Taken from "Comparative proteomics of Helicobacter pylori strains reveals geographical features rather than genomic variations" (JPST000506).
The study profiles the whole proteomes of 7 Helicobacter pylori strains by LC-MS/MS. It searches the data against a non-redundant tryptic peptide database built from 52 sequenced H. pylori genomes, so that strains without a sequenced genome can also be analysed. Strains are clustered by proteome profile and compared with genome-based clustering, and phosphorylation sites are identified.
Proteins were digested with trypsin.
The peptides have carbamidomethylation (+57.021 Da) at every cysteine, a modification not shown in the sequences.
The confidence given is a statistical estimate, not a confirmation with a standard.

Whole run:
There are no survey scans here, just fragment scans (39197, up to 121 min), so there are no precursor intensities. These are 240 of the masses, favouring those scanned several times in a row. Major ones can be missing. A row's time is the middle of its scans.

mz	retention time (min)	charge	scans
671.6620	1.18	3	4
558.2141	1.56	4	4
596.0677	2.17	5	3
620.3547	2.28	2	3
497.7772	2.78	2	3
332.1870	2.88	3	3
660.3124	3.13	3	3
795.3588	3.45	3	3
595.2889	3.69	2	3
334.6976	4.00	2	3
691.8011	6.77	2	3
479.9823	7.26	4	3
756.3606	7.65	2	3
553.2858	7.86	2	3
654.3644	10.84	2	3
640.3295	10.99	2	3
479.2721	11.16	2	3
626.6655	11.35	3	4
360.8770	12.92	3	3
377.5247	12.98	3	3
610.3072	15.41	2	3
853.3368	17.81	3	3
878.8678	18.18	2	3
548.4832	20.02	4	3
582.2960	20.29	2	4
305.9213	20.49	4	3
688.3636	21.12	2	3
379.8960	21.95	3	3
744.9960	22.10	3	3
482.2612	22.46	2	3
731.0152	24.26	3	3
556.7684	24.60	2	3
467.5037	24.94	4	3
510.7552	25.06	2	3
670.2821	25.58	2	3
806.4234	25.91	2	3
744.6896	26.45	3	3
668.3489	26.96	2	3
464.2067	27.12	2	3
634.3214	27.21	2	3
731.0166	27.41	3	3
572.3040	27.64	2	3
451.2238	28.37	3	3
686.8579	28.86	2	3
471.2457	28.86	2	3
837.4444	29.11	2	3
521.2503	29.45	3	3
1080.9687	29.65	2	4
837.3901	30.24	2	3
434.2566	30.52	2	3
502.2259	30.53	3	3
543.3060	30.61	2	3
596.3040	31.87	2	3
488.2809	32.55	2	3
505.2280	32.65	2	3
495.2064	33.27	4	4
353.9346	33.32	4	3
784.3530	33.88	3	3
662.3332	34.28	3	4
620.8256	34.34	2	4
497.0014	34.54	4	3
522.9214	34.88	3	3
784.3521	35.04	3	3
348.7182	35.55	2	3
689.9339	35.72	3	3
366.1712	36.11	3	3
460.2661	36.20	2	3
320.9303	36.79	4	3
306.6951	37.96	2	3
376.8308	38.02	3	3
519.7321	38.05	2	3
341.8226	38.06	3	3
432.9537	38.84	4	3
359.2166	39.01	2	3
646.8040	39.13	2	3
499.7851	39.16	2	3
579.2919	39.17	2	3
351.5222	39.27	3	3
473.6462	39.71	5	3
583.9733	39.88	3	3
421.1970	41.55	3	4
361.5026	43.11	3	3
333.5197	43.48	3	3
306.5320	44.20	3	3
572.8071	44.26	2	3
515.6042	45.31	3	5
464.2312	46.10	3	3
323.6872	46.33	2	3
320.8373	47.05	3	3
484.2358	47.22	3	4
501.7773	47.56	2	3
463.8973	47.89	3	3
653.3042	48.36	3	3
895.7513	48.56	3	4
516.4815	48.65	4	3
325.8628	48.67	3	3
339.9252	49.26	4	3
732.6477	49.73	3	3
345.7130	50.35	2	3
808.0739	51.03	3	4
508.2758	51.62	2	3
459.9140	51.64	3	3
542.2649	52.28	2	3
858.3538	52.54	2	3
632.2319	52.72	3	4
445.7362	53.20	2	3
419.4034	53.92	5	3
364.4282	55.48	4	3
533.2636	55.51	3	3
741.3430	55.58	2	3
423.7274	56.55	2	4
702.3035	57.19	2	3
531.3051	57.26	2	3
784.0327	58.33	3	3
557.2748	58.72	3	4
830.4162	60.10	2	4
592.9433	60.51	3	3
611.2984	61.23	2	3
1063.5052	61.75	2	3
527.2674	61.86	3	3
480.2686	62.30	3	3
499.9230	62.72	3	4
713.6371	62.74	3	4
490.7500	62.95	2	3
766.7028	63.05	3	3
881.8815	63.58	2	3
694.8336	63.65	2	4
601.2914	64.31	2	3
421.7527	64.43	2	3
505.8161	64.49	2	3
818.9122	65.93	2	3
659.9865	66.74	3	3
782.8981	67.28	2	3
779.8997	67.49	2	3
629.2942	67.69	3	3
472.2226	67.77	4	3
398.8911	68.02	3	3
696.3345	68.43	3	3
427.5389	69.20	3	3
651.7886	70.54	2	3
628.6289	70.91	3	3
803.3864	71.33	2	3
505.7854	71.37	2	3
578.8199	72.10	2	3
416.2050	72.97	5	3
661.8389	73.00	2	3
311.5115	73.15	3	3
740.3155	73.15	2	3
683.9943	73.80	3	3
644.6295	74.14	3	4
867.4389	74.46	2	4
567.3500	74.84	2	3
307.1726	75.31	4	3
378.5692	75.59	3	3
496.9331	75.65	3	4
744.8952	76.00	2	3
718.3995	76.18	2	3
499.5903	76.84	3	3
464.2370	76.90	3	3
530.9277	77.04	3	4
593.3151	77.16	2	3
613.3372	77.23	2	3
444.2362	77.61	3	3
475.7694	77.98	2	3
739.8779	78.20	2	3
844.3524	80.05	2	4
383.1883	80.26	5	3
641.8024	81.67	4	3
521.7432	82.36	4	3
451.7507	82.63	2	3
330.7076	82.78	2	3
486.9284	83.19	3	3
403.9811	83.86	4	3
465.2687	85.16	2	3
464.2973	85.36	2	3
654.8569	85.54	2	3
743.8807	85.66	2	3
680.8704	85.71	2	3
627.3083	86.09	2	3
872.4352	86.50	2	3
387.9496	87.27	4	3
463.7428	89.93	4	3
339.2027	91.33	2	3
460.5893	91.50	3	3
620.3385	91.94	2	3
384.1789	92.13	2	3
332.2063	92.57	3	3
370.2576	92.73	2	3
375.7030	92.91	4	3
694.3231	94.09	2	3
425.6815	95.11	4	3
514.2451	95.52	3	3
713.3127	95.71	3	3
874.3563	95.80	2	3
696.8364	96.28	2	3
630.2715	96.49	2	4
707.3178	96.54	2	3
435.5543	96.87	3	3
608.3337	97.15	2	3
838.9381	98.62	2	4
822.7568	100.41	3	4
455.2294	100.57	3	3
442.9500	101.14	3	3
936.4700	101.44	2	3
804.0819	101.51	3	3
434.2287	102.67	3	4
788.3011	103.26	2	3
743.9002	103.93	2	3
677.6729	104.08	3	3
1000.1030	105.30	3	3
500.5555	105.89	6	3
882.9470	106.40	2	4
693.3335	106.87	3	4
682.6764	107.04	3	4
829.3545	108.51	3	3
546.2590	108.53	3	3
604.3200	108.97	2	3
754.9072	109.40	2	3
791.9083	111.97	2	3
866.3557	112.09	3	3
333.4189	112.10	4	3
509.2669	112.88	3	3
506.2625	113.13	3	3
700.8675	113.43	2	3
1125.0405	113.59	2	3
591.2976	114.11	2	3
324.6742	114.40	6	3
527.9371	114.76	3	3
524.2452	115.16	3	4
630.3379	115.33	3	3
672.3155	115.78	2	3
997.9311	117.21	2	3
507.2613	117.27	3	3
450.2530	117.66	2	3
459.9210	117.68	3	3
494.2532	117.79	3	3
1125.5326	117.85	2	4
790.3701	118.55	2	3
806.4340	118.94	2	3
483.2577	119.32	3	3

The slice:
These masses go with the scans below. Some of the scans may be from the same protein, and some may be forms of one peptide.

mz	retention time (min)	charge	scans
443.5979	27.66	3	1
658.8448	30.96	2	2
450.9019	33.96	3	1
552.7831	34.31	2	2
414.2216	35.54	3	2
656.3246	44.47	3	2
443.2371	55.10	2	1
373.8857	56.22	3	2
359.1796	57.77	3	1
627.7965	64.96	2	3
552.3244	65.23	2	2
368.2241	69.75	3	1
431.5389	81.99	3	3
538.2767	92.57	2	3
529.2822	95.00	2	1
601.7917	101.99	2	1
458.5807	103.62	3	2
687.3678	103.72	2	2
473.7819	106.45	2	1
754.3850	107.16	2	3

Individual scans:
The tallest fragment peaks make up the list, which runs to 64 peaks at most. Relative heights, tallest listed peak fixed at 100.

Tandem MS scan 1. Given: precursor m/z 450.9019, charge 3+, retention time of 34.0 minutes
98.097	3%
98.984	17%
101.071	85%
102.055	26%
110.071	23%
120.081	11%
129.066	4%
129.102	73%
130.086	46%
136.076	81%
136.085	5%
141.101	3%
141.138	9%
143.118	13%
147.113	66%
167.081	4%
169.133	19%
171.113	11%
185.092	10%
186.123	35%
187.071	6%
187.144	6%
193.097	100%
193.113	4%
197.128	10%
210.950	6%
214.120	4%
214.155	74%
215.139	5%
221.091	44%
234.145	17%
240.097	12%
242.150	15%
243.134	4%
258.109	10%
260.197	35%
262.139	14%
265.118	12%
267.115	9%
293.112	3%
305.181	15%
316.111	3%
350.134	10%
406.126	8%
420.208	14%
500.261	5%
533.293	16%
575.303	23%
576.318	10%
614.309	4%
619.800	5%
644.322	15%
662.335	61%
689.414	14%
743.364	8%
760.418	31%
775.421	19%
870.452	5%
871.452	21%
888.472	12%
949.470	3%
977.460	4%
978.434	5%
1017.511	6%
Annotation:
147.113: y_1
260.197: y_2
575.303: y_5
760.418: y_7
888.472: y_8
1017.511: y_9
171.113: b_2
129.102: y_1-18
130.086: y_1-17
871.452: y_8-17
500.261: y_9-18^2
143.118: a_2
316.111: int. GEE
350.134: int. GYE
101.071: imm Q
102.055: imm E
136.076: imm Y
Top candidate: IGYEQGKGEELK [very strong]
Source protein: NADH-quinone oxidoreductase (HPKE_14230, A0A7G1HP99)

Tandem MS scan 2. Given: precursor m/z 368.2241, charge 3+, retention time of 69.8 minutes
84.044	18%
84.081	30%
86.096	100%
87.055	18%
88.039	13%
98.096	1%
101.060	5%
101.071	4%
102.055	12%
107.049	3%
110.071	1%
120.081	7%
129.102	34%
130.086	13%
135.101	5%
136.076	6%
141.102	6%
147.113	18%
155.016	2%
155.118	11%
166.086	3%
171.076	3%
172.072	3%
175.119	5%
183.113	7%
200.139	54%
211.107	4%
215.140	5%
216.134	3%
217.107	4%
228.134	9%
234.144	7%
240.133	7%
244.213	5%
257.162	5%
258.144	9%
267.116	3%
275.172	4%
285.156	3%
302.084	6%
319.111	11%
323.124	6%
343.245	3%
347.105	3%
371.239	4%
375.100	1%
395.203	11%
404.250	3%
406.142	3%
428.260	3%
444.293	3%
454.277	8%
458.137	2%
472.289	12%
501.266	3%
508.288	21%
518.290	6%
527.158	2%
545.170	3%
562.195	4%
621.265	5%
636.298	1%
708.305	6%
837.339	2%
Annotation:
147.113: y_1
234.144: y_2
404.250: y_4
518.290: y_5
371.239: b_3
472.289: b_4
129.102: y_1-18
130.086: y_1-17
216.134: y_2-18
501.266: y_5-17
454.277: b_4-18
228.134: b_4-17^2
343.245: a_3
444.293: a_4
240.133: int. GLS-18
258.144: int. GLS
285.156: int. ING
84.081: imm K-17
86.096: imm L/I
87.055: imm N
Top candidate: RTITINGLSK [very strong]
Source protein: Aminotransferase (RGC53_05650, A0AAW8XHL7)

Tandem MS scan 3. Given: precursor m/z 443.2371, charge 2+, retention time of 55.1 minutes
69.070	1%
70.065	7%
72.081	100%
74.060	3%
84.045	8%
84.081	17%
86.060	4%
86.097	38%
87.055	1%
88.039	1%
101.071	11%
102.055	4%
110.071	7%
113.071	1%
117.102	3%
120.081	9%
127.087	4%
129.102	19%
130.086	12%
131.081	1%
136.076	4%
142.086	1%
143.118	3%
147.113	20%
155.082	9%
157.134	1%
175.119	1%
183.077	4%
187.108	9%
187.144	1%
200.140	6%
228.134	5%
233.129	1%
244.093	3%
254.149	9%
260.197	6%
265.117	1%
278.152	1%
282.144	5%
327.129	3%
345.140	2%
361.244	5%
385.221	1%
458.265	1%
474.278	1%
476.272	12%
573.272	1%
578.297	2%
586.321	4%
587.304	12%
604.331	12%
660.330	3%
Annotation:
147.113: y_1
260.197: y_2
361.244: y_3
476.272: y_4
604.331: y_5
183.077: b_2
282.144: b_3
129.102: y_1-18
130.086: y_1-17
458.265: y_4-18
586.321: y_5-18
587.304: y_5-17
265.117: b_3-17
84.045: a_1
155.082: a_2
254.149: a_3
200.140: int. VQ-28
228.134: int. VQ
244.093: int. QD
327.129: int. QDT-18
345.140: int. QDT
72.081: imm V
74.060: imm T
84.081: imm K-17
86.097: imm L/I
88.039: imm D
101.071: imm Q
Top candidate: (pyro)-QAVQDTIK [very strong]
Source protein: Methyl-accepting chemotaxis protein (EGM89_02110, A0AB74KM24)

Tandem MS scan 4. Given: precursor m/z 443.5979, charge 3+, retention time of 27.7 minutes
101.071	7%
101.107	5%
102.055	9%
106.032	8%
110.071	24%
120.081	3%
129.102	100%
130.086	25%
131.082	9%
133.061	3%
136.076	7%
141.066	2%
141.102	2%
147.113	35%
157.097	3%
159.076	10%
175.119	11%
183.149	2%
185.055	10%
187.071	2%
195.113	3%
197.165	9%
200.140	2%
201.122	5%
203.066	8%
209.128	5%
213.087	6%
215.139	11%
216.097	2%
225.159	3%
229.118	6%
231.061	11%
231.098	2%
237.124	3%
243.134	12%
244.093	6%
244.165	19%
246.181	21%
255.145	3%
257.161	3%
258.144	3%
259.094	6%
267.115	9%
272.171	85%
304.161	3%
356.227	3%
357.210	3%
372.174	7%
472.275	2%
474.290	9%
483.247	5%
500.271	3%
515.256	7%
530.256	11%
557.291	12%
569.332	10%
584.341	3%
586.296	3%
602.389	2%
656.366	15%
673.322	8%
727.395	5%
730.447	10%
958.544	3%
Annotation:
147.113: y_1
246.181: y_2
474.290: y_4
602.389: y_5
730.447: y_7
958.544: y_9
500.271: b_4
656.366: b_6
727.395: b_7
129.102: y_1-18
130.086: y_1-17
357.210: y_3-18
225.159: b_2-17
483.247: b_4-17
101.107: a_1
472.275: a_4
257.161: int. GAK
356.227: int. VGAK
372.174: int. LEE
102.055: imm E
Top candidate: KLEEVGAKVEVK [very strong]
Source protein: Large ribosomal subunit protein bL12 (rplL, P55834)

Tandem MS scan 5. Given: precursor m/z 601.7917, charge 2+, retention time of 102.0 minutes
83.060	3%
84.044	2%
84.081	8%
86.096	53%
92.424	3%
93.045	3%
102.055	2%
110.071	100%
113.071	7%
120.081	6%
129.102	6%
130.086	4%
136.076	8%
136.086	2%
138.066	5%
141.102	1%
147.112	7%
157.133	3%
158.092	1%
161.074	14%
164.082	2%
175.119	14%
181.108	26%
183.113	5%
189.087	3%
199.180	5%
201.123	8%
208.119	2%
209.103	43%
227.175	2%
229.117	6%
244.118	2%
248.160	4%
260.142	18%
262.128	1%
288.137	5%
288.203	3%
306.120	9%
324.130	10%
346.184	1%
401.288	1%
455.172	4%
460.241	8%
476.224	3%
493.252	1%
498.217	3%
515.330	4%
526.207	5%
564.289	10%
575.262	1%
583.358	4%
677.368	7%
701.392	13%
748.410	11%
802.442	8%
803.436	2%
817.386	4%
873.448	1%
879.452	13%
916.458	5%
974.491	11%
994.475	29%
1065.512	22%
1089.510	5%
Annotation:
175.119: y_1
346.184: y_3
493.252: y_4
564.289: y_5
677.368: y_6
748.410: y_7
879.452: y_8
994.475: y_9
1065.512: y_10
209.103: b_2
324.130: b_3
455.172: b_4
526.207: b_5
158.092: y_1-17
476.224: y_4-17
306.120: b_3-18
181.108: a_2
86.096: imm L/I
110.071: imm H
120.081: imm F
Top candidate: HADMAIAFGNR [very strong]
Source protein: 4-hydroxy-3-methylbut-2-en-1-yl diphosphate synthase (flavodoxin) (ispG, O25342)

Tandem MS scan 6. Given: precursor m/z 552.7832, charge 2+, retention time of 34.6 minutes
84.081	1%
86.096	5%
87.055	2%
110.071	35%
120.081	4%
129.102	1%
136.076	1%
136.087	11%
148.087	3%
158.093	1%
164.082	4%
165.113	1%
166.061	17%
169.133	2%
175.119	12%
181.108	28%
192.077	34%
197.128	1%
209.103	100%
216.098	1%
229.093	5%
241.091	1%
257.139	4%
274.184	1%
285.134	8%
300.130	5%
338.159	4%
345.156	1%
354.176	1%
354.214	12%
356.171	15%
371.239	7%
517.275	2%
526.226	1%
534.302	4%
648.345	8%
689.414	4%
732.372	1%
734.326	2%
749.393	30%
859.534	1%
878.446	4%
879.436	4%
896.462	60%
Annotation:
175.119: y_1
274.184: y_2
371.239: y_3
534.302: y_4
648.345: y_5
749.393: y_6
896.462: y_7
209.103: b_2
356.171: b_3
734.326: b_6
158.093: y_1-17
354.214: y_3-17
517.275: y_4-17
732.372: y_6-17
878.446: y_7-18
879.436: y_7-17
338.159: b_3-18
181.108: a_2
169.133: int. PV-28
197.128: int. PV
216.098: int. TN
257.139: int. HF-28
285.134: int. HF
526.226: int. FTNY
87.055: imm N
110.071: imm H
120.081: imm F
136.076: imm Y
Top candidate: AHFTNYPVR [very strong]
Source protein: Cell division protein FtsA (ftsA, A0AAE7TR08)

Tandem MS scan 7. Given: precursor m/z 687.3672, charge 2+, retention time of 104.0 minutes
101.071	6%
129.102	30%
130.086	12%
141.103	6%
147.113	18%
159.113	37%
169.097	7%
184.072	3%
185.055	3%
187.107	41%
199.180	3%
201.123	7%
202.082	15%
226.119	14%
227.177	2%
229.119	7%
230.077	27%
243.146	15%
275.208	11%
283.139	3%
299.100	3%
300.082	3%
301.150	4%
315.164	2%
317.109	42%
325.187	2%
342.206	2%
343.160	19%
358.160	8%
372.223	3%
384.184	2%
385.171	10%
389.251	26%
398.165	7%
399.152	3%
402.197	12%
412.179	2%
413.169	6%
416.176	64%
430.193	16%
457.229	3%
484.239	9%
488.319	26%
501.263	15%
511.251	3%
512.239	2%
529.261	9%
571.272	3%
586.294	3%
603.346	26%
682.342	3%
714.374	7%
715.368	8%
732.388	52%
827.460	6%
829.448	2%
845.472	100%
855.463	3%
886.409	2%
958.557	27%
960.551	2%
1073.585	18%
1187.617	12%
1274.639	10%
Annotation:
147.113: y_1
275.208: y_2
389.251: y_3
488.319: y_4
603.346: y_5
732.388: y_6
845.472: y_7
958.557: y_8
1073.585: y_9
1187.617: y_10
187.107: b_2
301.150: b_3
416.176: b_4
529.261: b_5
886.409: b_8
129.102: y_1-18
130.086: y_1-17
372.223: y_3-17
714.374: y_6-18
715.368: y_6-17
827.460: y_7-18
169.097: b_2-18
283.139: b_3-18
398.165: b_4-18
399.152: b_4-17
511.251: b_5-18
512.239: b_5-17
159.113: a_2
501.263: a_5
184.072: int. SN-18
199.180: int. IL-28
201.123: int. DI-28
202.082: int. SN
227.177: int. IL
229.119: int. DI
230.077: int. ND
243.146: int. NK
299.100: int. SND-18
317.109: int. SND
343.160: int. NDI
358.160: int. LED
430.193: int. SNDI
457.229: int. LEDV
Top candidate: VSNDILEDVNKK [very strong]
Source protein: Methyl-accepting chemotaxis protein (EGM89_02110, A0AB74KM24)

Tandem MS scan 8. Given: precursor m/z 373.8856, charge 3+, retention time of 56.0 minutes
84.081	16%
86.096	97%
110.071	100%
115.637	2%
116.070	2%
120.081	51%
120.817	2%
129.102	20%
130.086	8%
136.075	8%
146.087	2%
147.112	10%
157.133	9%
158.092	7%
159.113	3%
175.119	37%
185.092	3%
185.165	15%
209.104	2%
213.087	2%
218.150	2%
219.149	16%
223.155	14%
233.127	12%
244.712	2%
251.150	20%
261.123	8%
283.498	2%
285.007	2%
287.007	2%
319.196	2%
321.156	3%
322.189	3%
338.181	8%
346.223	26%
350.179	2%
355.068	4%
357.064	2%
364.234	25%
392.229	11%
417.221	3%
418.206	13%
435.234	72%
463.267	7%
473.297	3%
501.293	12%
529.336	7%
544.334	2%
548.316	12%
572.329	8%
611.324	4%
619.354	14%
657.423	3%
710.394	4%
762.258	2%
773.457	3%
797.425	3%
Annotation:
175.119: y_1
338.181: y_2
435.234: y_3
548.316: y_4
619.354: y_5
251.150: b_2
364.234: b_3
501.293: b_4
572.329: b_5
158.092: y_1-17
321.156: y_2-17
417.221: y_3-18
418.206: y_3-17
346.223: b_3-18
223.155: a_2
473.297: a_4
544.334: a_5
209.104: int. HA
233.127: int. PY-28
261.123: int. PY
322.189: int. LHA
86.096: imm L/I
110.071: imm H
136.075: imm Y
Top candidate: HILHALPYR [very strong]
Source protein: Cell division protein FtsA (ftsA, A0AAE7TR08)

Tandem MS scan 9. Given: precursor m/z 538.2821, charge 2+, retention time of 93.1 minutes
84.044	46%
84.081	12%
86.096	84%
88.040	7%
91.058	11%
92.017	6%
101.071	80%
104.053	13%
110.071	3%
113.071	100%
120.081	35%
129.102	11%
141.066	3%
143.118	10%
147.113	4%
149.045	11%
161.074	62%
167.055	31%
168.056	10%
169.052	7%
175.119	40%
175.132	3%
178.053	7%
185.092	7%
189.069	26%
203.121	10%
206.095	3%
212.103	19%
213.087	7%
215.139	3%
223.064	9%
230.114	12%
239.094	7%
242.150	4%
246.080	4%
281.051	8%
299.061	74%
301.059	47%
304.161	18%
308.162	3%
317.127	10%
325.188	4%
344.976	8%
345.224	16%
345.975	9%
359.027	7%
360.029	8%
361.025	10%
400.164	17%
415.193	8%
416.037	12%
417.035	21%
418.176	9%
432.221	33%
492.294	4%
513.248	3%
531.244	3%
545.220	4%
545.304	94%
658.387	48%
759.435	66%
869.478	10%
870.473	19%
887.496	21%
Annotation:
175.119: y_1
304.161: y_2
432.221: y_3
545.304: y_4
658.387: y_5
759.435: y_6
887.496: y_7
189.069: b_2
317.127: b_3
418.176: b_4
415.193: y_3-17
869.478: y_7-18
870.473: y_7-17
400.164: b_4-18
513.248: b_5-18
161.074: a_2
212.103: int. QT-18
215.139: int. TI
230.114: int. QT
242.150: int. IQ
84.044: imm E-18
86.096: imm L/I
101.071: imm Q
104.053: imm M
Top candidate: GMQTIIQER [very strong]
Source protein: Arginase (A0A6F8E8G8)

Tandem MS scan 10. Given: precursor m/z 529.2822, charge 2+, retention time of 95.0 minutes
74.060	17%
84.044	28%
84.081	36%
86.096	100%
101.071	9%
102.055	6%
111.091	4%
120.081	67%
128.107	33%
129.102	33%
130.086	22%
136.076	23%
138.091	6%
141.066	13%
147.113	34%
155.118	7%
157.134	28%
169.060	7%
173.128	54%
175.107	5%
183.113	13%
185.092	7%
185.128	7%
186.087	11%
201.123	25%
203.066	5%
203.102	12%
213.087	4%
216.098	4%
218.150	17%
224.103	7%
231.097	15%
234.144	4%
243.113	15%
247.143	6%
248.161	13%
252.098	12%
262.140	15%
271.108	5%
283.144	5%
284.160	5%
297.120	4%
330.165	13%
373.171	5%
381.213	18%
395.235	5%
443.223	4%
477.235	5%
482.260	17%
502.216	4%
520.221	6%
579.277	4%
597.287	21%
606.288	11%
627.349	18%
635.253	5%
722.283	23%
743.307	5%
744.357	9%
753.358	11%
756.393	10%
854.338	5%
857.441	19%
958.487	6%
Annotation:
147.113: y_1
218.150: y_2
381.213: y_3
627.349: y_5
756.393: y_6
857.441: y_7
958.487: y_8
201.123: b_2
129.102: y_1-18
130.086: y_1-17
183.113: b_2-18
284.160: b_3-18
173.128: a_2
330.165: int. TEV
477.235: int. TEVF
74.060: imm T
84.044: imm E-18
84.081: imm K-17
102.055: imm E
120.081: imm F
136.076: imm Y
Top candidate: VTTEVFYAK [very strong]
Source protein: 6-phosphogluconolactonase (pgl, A0AAD1DCH5)
Likely interfering peptide: KNEAYFISDEEDK (3+), giving y_2 262.140, b_4 443.223, y_4 520.221, b_5 606.288, y_5 635.253, y_6 722.283, b_6 753.358

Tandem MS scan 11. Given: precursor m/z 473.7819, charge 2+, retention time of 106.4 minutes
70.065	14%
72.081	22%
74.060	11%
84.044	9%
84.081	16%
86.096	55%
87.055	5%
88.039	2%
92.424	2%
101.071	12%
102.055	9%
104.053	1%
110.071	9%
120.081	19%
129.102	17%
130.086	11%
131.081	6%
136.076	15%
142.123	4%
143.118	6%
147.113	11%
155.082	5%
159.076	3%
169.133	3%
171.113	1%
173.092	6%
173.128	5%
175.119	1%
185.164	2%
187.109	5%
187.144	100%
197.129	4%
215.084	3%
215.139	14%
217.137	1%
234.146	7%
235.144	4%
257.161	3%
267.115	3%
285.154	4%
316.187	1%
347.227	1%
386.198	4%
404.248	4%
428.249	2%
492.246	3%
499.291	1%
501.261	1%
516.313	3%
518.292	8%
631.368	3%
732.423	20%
Compared with scan 2, the neutral mass is about 156.10 Da lighter. Shared peaks include that scan's y_1, y_2, y_4 and y_5. Shifted by that mass: scan 2's b_3 to 215.139 (b_2 here), b_4 to 316.187 (b_3 here).
Annotation:
147.113: y_1
234.146: y_2
347.227: y_3
404.248: y_4
518.292: y_5
631.368: y_6
732.423: y_7
215.139: b_2
316.187: b_3
129.102: y_1-18
130.086: y_1-17
501.261: y_5-17
197.129: b_2-18
74.060: a_1
187.144: a_2
143.118: int. GL-28
171.113: int. GL
285.154: int. ING
84.081: imm K-17
86.096: imm L/I
87.055: imm N
Top candidate: TITINGLSK [very strong]
Source protein: Aminotransferase (RGC53_05650, A0AAW8XHL7)

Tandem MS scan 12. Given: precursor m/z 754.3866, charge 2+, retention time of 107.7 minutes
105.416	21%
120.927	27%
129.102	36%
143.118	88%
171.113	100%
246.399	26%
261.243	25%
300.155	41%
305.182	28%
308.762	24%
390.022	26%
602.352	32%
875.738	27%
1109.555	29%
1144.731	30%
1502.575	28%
Annotation:
305.182: y_3
602.352: y_6
1109.555: y_10
171.113: b_2
300.155: b_3
129.102: y_1-18
143.118: a_2
Top candidate: AVEVTEYNPTVSAK [strong]
Source protein: a variant or close relative of Arginase (A0A6F8E8G8)

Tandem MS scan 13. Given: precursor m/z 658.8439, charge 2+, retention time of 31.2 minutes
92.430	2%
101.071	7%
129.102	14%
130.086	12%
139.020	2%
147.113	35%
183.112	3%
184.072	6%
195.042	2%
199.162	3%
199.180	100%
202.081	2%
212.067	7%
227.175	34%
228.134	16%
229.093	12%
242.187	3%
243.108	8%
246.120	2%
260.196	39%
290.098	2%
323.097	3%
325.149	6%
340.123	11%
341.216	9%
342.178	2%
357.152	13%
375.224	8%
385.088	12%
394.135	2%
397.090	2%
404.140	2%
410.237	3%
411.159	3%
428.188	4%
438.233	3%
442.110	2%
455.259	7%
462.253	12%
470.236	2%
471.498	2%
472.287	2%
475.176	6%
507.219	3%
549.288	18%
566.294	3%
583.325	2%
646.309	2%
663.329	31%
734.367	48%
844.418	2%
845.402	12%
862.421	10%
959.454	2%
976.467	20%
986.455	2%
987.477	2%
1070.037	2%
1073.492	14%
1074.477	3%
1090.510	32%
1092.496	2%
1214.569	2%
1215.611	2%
Annotation:
147.113: y_1
260.196: y_2
375.224: y_3
462.253: y_4
549.288: y_5
663.329: y_6
734.367: y_7
862.421: y_8
976.467: y_9
1090.510: y_10
227.175: b_2
341.216: b_3
455.259: b_4
583.325: b_5
129.102: y_1-18
130.086: y_1-17
242.187: y_2-18
646.309: y_6-17
844.418: y_8-18
845.402: y_8-17
1073.492: y_10-17
438.233: b_4-17
566.294: b_5-17
199.180: a_2
184.072: int. NS-18
202.081: int. NS
228.134: int. LN
229.093: int. NN
243.108: int. NQ
290.098: int. SSD
342.178: int. LNN
357.152: int. NNQ
404.140: int. NSSD
428.188: int. NNQA
470.236: int. LNNQ
101.071: imm Q
Top candidate: LLNNQANSSDIK [very strong]
Source protein: a variant or close relative of Methyl-accepting chemotaxis protein (EGM89_02110, A0AB74KM24)

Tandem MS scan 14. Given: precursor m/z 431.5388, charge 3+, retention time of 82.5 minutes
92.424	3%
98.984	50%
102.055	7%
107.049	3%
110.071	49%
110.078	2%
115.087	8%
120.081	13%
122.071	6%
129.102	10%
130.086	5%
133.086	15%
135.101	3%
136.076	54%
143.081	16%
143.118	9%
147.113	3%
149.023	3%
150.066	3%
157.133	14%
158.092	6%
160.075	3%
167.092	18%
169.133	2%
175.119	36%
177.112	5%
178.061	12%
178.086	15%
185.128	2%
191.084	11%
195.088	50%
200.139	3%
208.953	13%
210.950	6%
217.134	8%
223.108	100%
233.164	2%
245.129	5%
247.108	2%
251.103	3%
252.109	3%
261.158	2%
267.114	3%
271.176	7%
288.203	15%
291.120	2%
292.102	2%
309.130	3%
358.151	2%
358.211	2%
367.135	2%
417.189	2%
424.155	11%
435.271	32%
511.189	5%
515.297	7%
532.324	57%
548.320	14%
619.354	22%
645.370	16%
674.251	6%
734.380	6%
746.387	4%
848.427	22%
Annotation:
175.119: y_1
288.203: y_2
435.271: y_3
532.324: y_4
619.354: y_5
734.380: y_6
848.427: y_7
251.103: b_2
674.251: b_6
158.092: y_1-17
271.176: y_2-17
515.297: y_4-17
223.108: a_2
167.092: int. GH-28
195.088: int. GH
217.134: int. PF-28
233.164: int. FL-28
245.129: int. PF
252.109: int. HN
261.158: int. FL
309.130: int. GHN
358.151: int. YGH
358.211: int. PFL
367.135: int. HND
424.155: int. GHND
110.071: imm H
120.081: imm F
136.076: imm Y
Top candidate: SYGHNDSPFLR [very strong]
Source protein: Uncharacterized protein (DD751_05510, A0A496H341)

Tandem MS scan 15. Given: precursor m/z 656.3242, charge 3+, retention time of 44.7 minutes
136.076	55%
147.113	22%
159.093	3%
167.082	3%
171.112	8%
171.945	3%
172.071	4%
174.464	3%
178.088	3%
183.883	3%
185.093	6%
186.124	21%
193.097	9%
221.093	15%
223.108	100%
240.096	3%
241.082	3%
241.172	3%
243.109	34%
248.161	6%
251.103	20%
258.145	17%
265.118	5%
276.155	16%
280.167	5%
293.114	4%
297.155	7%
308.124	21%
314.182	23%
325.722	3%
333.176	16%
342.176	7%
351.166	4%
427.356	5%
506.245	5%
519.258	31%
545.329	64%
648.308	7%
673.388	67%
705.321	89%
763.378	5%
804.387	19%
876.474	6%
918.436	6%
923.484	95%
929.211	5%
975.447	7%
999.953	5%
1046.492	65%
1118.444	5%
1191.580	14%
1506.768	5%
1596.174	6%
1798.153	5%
Compared with scan 1, this peptide measures about 616.27 Da heavier. Recurring here: scan 1's b_2 and y_1. Shifted by that mass: scan 1's y_2 to 876.474 (y_7 here), y_5 to 1191.580 (y_10 here).
Annotation:
147.113: y_1
276.155: y_2
506.245: y_4
763.378: y_6
876.474: y_7
1191.580: y_10
171.112: b_2
648.308: b_6
258.145: y_2-18
918.436: y_16-18^2
136.076: imm Y
Top candidate: IGYEQGKGEELKETEEK [strong]
Source protein: NADH-quinone oxidoreductase (HPKE_14230, A0A7G1HP99)

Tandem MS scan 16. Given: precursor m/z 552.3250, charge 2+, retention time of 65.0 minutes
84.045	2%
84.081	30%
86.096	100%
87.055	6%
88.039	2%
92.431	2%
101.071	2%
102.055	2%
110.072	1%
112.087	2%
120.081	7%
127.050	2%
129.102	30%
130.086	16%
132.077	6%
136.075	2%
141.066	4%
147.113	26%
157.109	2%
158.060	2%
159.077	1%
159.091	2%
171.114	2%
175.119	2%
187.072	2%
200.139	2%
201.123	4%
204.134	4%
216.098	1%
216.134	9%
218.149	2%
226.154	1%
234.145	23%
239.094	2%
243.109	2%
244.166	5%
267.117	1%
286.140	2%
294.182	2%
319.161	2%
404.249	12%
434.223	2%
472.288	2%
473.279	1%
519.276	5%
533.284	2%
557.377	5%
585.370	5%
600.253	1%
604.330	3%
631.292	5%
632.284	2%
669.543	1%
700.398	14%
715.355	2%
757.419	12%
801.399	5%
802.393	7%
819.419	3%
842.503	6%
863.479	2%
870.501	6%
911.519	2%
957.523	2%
Compared with scan 2, this peptide measures about 0.98 Da heavier. Shared peaks include that scan's b_4, y_1, y_2 and y_4. Shifted by that mass: scan 2's y_5 to 519.276.
Annotation:
147.113: y_1
234.145: y_2
404.249: y_4
519.276: y_5
472.288: b_4
585.370: b_5
700.398: b_6
757.419: b_7
870.501: b_8
129.102: y_1-18
130.086: y_1-17
216.134: y_2-18
557.377: a_5
842.503: a_8
171.114: int. GL
201.123: int. LS
286.140: int. IN(deam)G
84.081: imm K-17
86.096: imm L/I
112.087: imm R-17
Top candidate: RTITIN(deam)GLSK [very strong]
Source protein: Aminotransferase (RGC53_05650, A0AAW8XHL7)

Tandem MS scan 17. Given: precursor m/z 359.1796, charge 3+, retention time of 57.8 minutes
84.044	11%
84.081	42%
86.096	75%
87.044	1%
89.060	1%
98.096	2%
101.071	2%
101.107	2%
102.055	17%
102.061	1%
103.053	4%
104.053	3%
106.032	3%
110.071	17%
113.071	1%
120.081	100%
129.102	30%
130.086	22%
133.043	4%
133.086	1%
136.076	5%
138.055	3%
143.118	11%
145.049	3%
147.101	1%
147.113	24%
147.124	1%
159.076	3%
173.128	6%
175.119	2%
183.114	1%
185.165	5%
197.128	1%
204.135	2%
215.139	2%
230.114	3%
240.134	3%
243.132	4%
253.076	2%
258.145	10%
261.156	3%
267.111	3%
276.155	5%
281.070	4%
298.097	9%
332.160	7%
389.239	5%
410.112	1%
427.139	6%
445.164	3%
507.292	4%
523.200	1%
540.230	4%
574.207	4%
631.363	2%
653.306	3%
Annotation:
147.113: y_1
276.155: y_2
389.239: y_3
631.363: y_5
445.164: b_3
574.207: b_4
129.102: y_1-18
130.086: y_1-17
258.145: y_2-18
215.139: int. EL-28
243.132: int. EL
267.111: int. HE
298.097: int. CH
427.139: int. CHE
84.044: imm E-18
84.081: imm K-17
86.096: imm L/I
101.107: imm K
102.055: imm E
110.071: imm H
120.081: imm F
133.043: imm C(cam)
Top candidate: FCHELLEK [very strong]
Source protein: Aminotransferase (RGC53_05650, A0AAW8XHL7)

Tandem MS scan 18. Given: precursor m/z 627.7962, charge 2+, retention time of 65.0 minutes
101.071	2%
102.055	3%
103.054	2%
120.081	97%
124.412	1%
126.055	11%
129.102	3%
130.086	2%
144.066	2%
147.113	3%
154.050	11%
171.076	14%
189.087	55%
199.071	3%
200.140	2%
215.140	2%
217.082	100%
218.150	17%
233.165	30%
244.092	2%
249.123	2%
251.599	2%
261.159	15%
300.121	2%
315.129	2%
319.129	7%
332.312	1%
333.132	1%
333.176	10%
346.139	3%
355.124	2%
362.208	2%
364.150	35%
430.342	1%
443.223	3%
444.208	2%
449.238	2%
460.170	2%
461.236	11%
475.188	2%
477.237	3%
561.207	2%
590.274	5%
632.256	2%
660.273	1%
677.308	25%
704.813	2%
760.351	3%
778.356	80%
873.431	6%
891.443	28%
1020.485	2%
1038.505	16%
Annotation:
147.113: y_1
218.150: y_2
333.176: y_3
461.236: y_4
590.274: y_5
677.308: y_6
778.356: y_7
891.443: y_8
1038.505: y_9
217.082: b_2
364.150: b_3
477.237: b_4
129.102: y_1-18
130.086: y_1-17
200.140: y_2-18
443.223: y_4-18
444.208: y_4-17
760.351: y_7-18
873.431: y_8-18
199.071: b_2-18
346.139: b_3-18
189.087: a_2
449.238: a_4
215.140: int. LT
233.165: int. FL-28
244.092: int. QD
261.159: int. FL
315.129: int. QDA
362.208: int. FLT
460.170: int. SEQD
101.071: imm Q
102.055: imm E
120.081: imm F
Top candidate: SEFLTSEQDAK [very strong]
Source protein: NADH-quinone oxidoreductase subunit I (nuoI, Q9ZJV9)

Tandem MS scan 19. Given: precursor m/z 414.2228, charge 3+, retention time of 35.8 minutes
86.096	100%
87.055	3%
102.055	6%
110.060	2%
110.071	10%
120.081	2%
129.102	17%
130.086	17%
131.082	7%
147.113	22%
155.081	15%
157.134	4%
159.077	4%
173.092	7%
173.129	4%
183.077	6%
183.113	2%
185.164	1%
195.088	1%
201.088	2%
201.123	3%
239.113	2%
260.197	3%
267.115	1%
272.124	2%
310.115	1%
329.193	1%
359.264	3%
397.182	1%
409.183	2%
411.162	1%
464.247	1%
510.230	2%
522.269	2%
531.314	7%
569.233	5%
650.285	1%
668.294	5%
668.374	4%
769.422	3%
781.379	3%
Annotation:
147.113: y_1
260.197: y_2
359.264: y_3
531.314: y_5
668.374: y_6
769.422: y_7
464.247: y_9^2
201.088: b_2
129.102: y_1-18
130.086: y_1-17
183.077: b_2-18
102.055: a_1
173.092: a_2
131.082: int. SA-28
159.077: int. SA
173.129: int. LS-28
183.113: int. LS-18
195.088: int. HG
201.123: int. LS
239.113: int. TH
272.124: int. GDV
310.115: int. HGD
397.182: int. SATH
409.183: int. HGDV
411.162: int. THGD
86.096: imm L/I
110.071: imm H
Top candidate: EALSATHGDVIK [very strong]
Source protein: Arginase (A0A6F8E8G8)

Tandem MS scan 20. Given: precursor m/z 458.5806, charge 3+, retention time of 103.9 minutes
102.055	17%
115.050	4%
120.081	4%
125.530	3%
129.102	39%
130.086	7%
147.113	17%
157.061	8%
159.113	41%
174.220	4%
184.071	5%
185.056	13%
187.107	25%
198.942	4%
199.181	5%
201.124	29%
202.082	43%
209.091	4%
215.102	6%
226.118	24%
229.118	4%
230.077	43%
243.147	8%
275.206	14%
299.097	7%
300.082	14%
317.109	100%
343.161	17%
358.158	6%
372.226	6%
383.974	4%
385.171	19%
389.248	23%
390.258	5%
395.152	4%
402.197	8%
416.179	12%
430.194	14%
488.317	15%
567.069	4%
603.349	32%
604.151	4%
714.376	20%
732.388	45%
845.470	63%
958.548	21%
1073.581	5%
The same neutral mass as scan 7, in a different charge state and at about the same time. Recurring here: scan 7's y_2, y_3, y_4, y_5, y_6, y_7, y_8 and y_9.
Annotation:
147.113: y_1
275.206: y_2
389.248: y_3
488.317: y_4
603.349: y_5
732.388: y_6
845.470: y_7
958.548: y_8
1073.581: y_9
187.107: b_2
416.179: b_4
129.102: y_1-18
130.086: y_1-17
372.226: y_3-17
714.376: y_6-18
159.113: a_2
184.071: int. SN-18
201.124: int. DI-28
202.082: int. SN
215.102: int. DV
229.118: int. DI
230.077: int. ND
243.147: int. NK
299.097: int. SND-18
317.109: int. SND
343.161: int. NDI
358.158: int. LED
430.194: int. SNDI
102.055: imm E
Top candidate: VSNDILEDVNKK [very strong]
Source protein: Methyl-accepting chemotaxis protein (EGM89_02110, A0AB74KM24)

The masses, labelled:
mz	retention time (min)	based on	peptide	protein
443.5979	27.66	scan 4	KLEEVGAKVEVK	rplL
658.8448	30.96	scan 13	LLNNQANSSDIK	a variant or close relative of Methyl-accepting chemotaxis protein (A0AB74KM24)
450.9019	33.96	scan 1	IGYEQGKGEELK	NADH-quinone oxidoreductase (A0A7G1HP99)
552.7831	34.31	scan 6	AHFTNYPVR	ftsA
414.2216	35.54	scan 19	EALSATHGDVIK	Arginase (A0A6F8E8G8)
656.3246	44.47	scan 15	IGYEQGKGEELKETEEK	NADH-quinone oxidoreductase (A0A7G1HP99)
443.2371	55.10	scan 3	(pyro)-QAVQDTIK	Methyl-accepting chemotaxis protein (A0AB74KM24)
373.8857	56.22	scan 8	HILHALPYR	ftsA
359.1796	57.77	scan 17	FCHELLEK	Aminotransferase (A0AAW8XHL7)
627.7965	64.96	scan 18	SEFLTSEQDAK	nuoI
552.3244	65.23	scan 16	RTITIN(deam)GLSK	Aminotransferase (A0AAW8XHL7)
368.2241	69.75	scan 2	RTITINGLSK	Aminotransferase (A0AAW8XHL7)
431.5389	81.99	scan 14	SYGHNDSPFLR	Uncharacterized protein (A0A496H341)
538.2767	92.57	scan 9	GMQTIIQER	Arginase (A0A6F8E8G8)
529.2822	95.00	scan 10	VTTEVFYAK	pgl
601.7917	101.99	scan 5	HADMAIAFGNR	ispG
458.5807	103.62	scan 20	VSNDILEDVNKK	Methyl-accepting chemotaxis protein (A0AB74KM24)
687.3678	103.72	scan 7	VSNDILEDVNKK	Methyl-accepting chemotaxis protein (A0AB74KM24)
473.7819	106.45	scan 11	TITINGLSK	Aminotransferase (A0AAW8XHL7)
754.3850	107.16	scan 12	AVEVTEYNPTVSAK	a variant or close relative of Arginase (A0A6F8E8G8)

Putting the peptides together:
- Scans 1 and 15: 2 peptides of NADH-quinone oxidoreductase (HPKE_14230, A0A7G1HP99). These scans cover residues 225-241 of its 265 residues.
- Scans 2, 11, 16 and 17: 3 peptides of Aminotransferase (RGC53_05650, A0AAW8XHL7). These scans cover residues 227-236 and 340-347 of its 390 residues.
- Scans 3, 7, 13 and 20: 3 peptides of Methyl-accepting chemotaxis protein (EGM89_02110, A0AB74KM24) or of its close relatives.
- Scans 6 and 8: 2 peptides of Cell division protein FtsA (ftsA, A0AAE7TR08). These scans cover residues 152-160 and 372-380 of its 498 residues.
- Scans 9, 12 and 19: 3 peptides of Arginase (A0A6F8E8G8) or of its close relatives.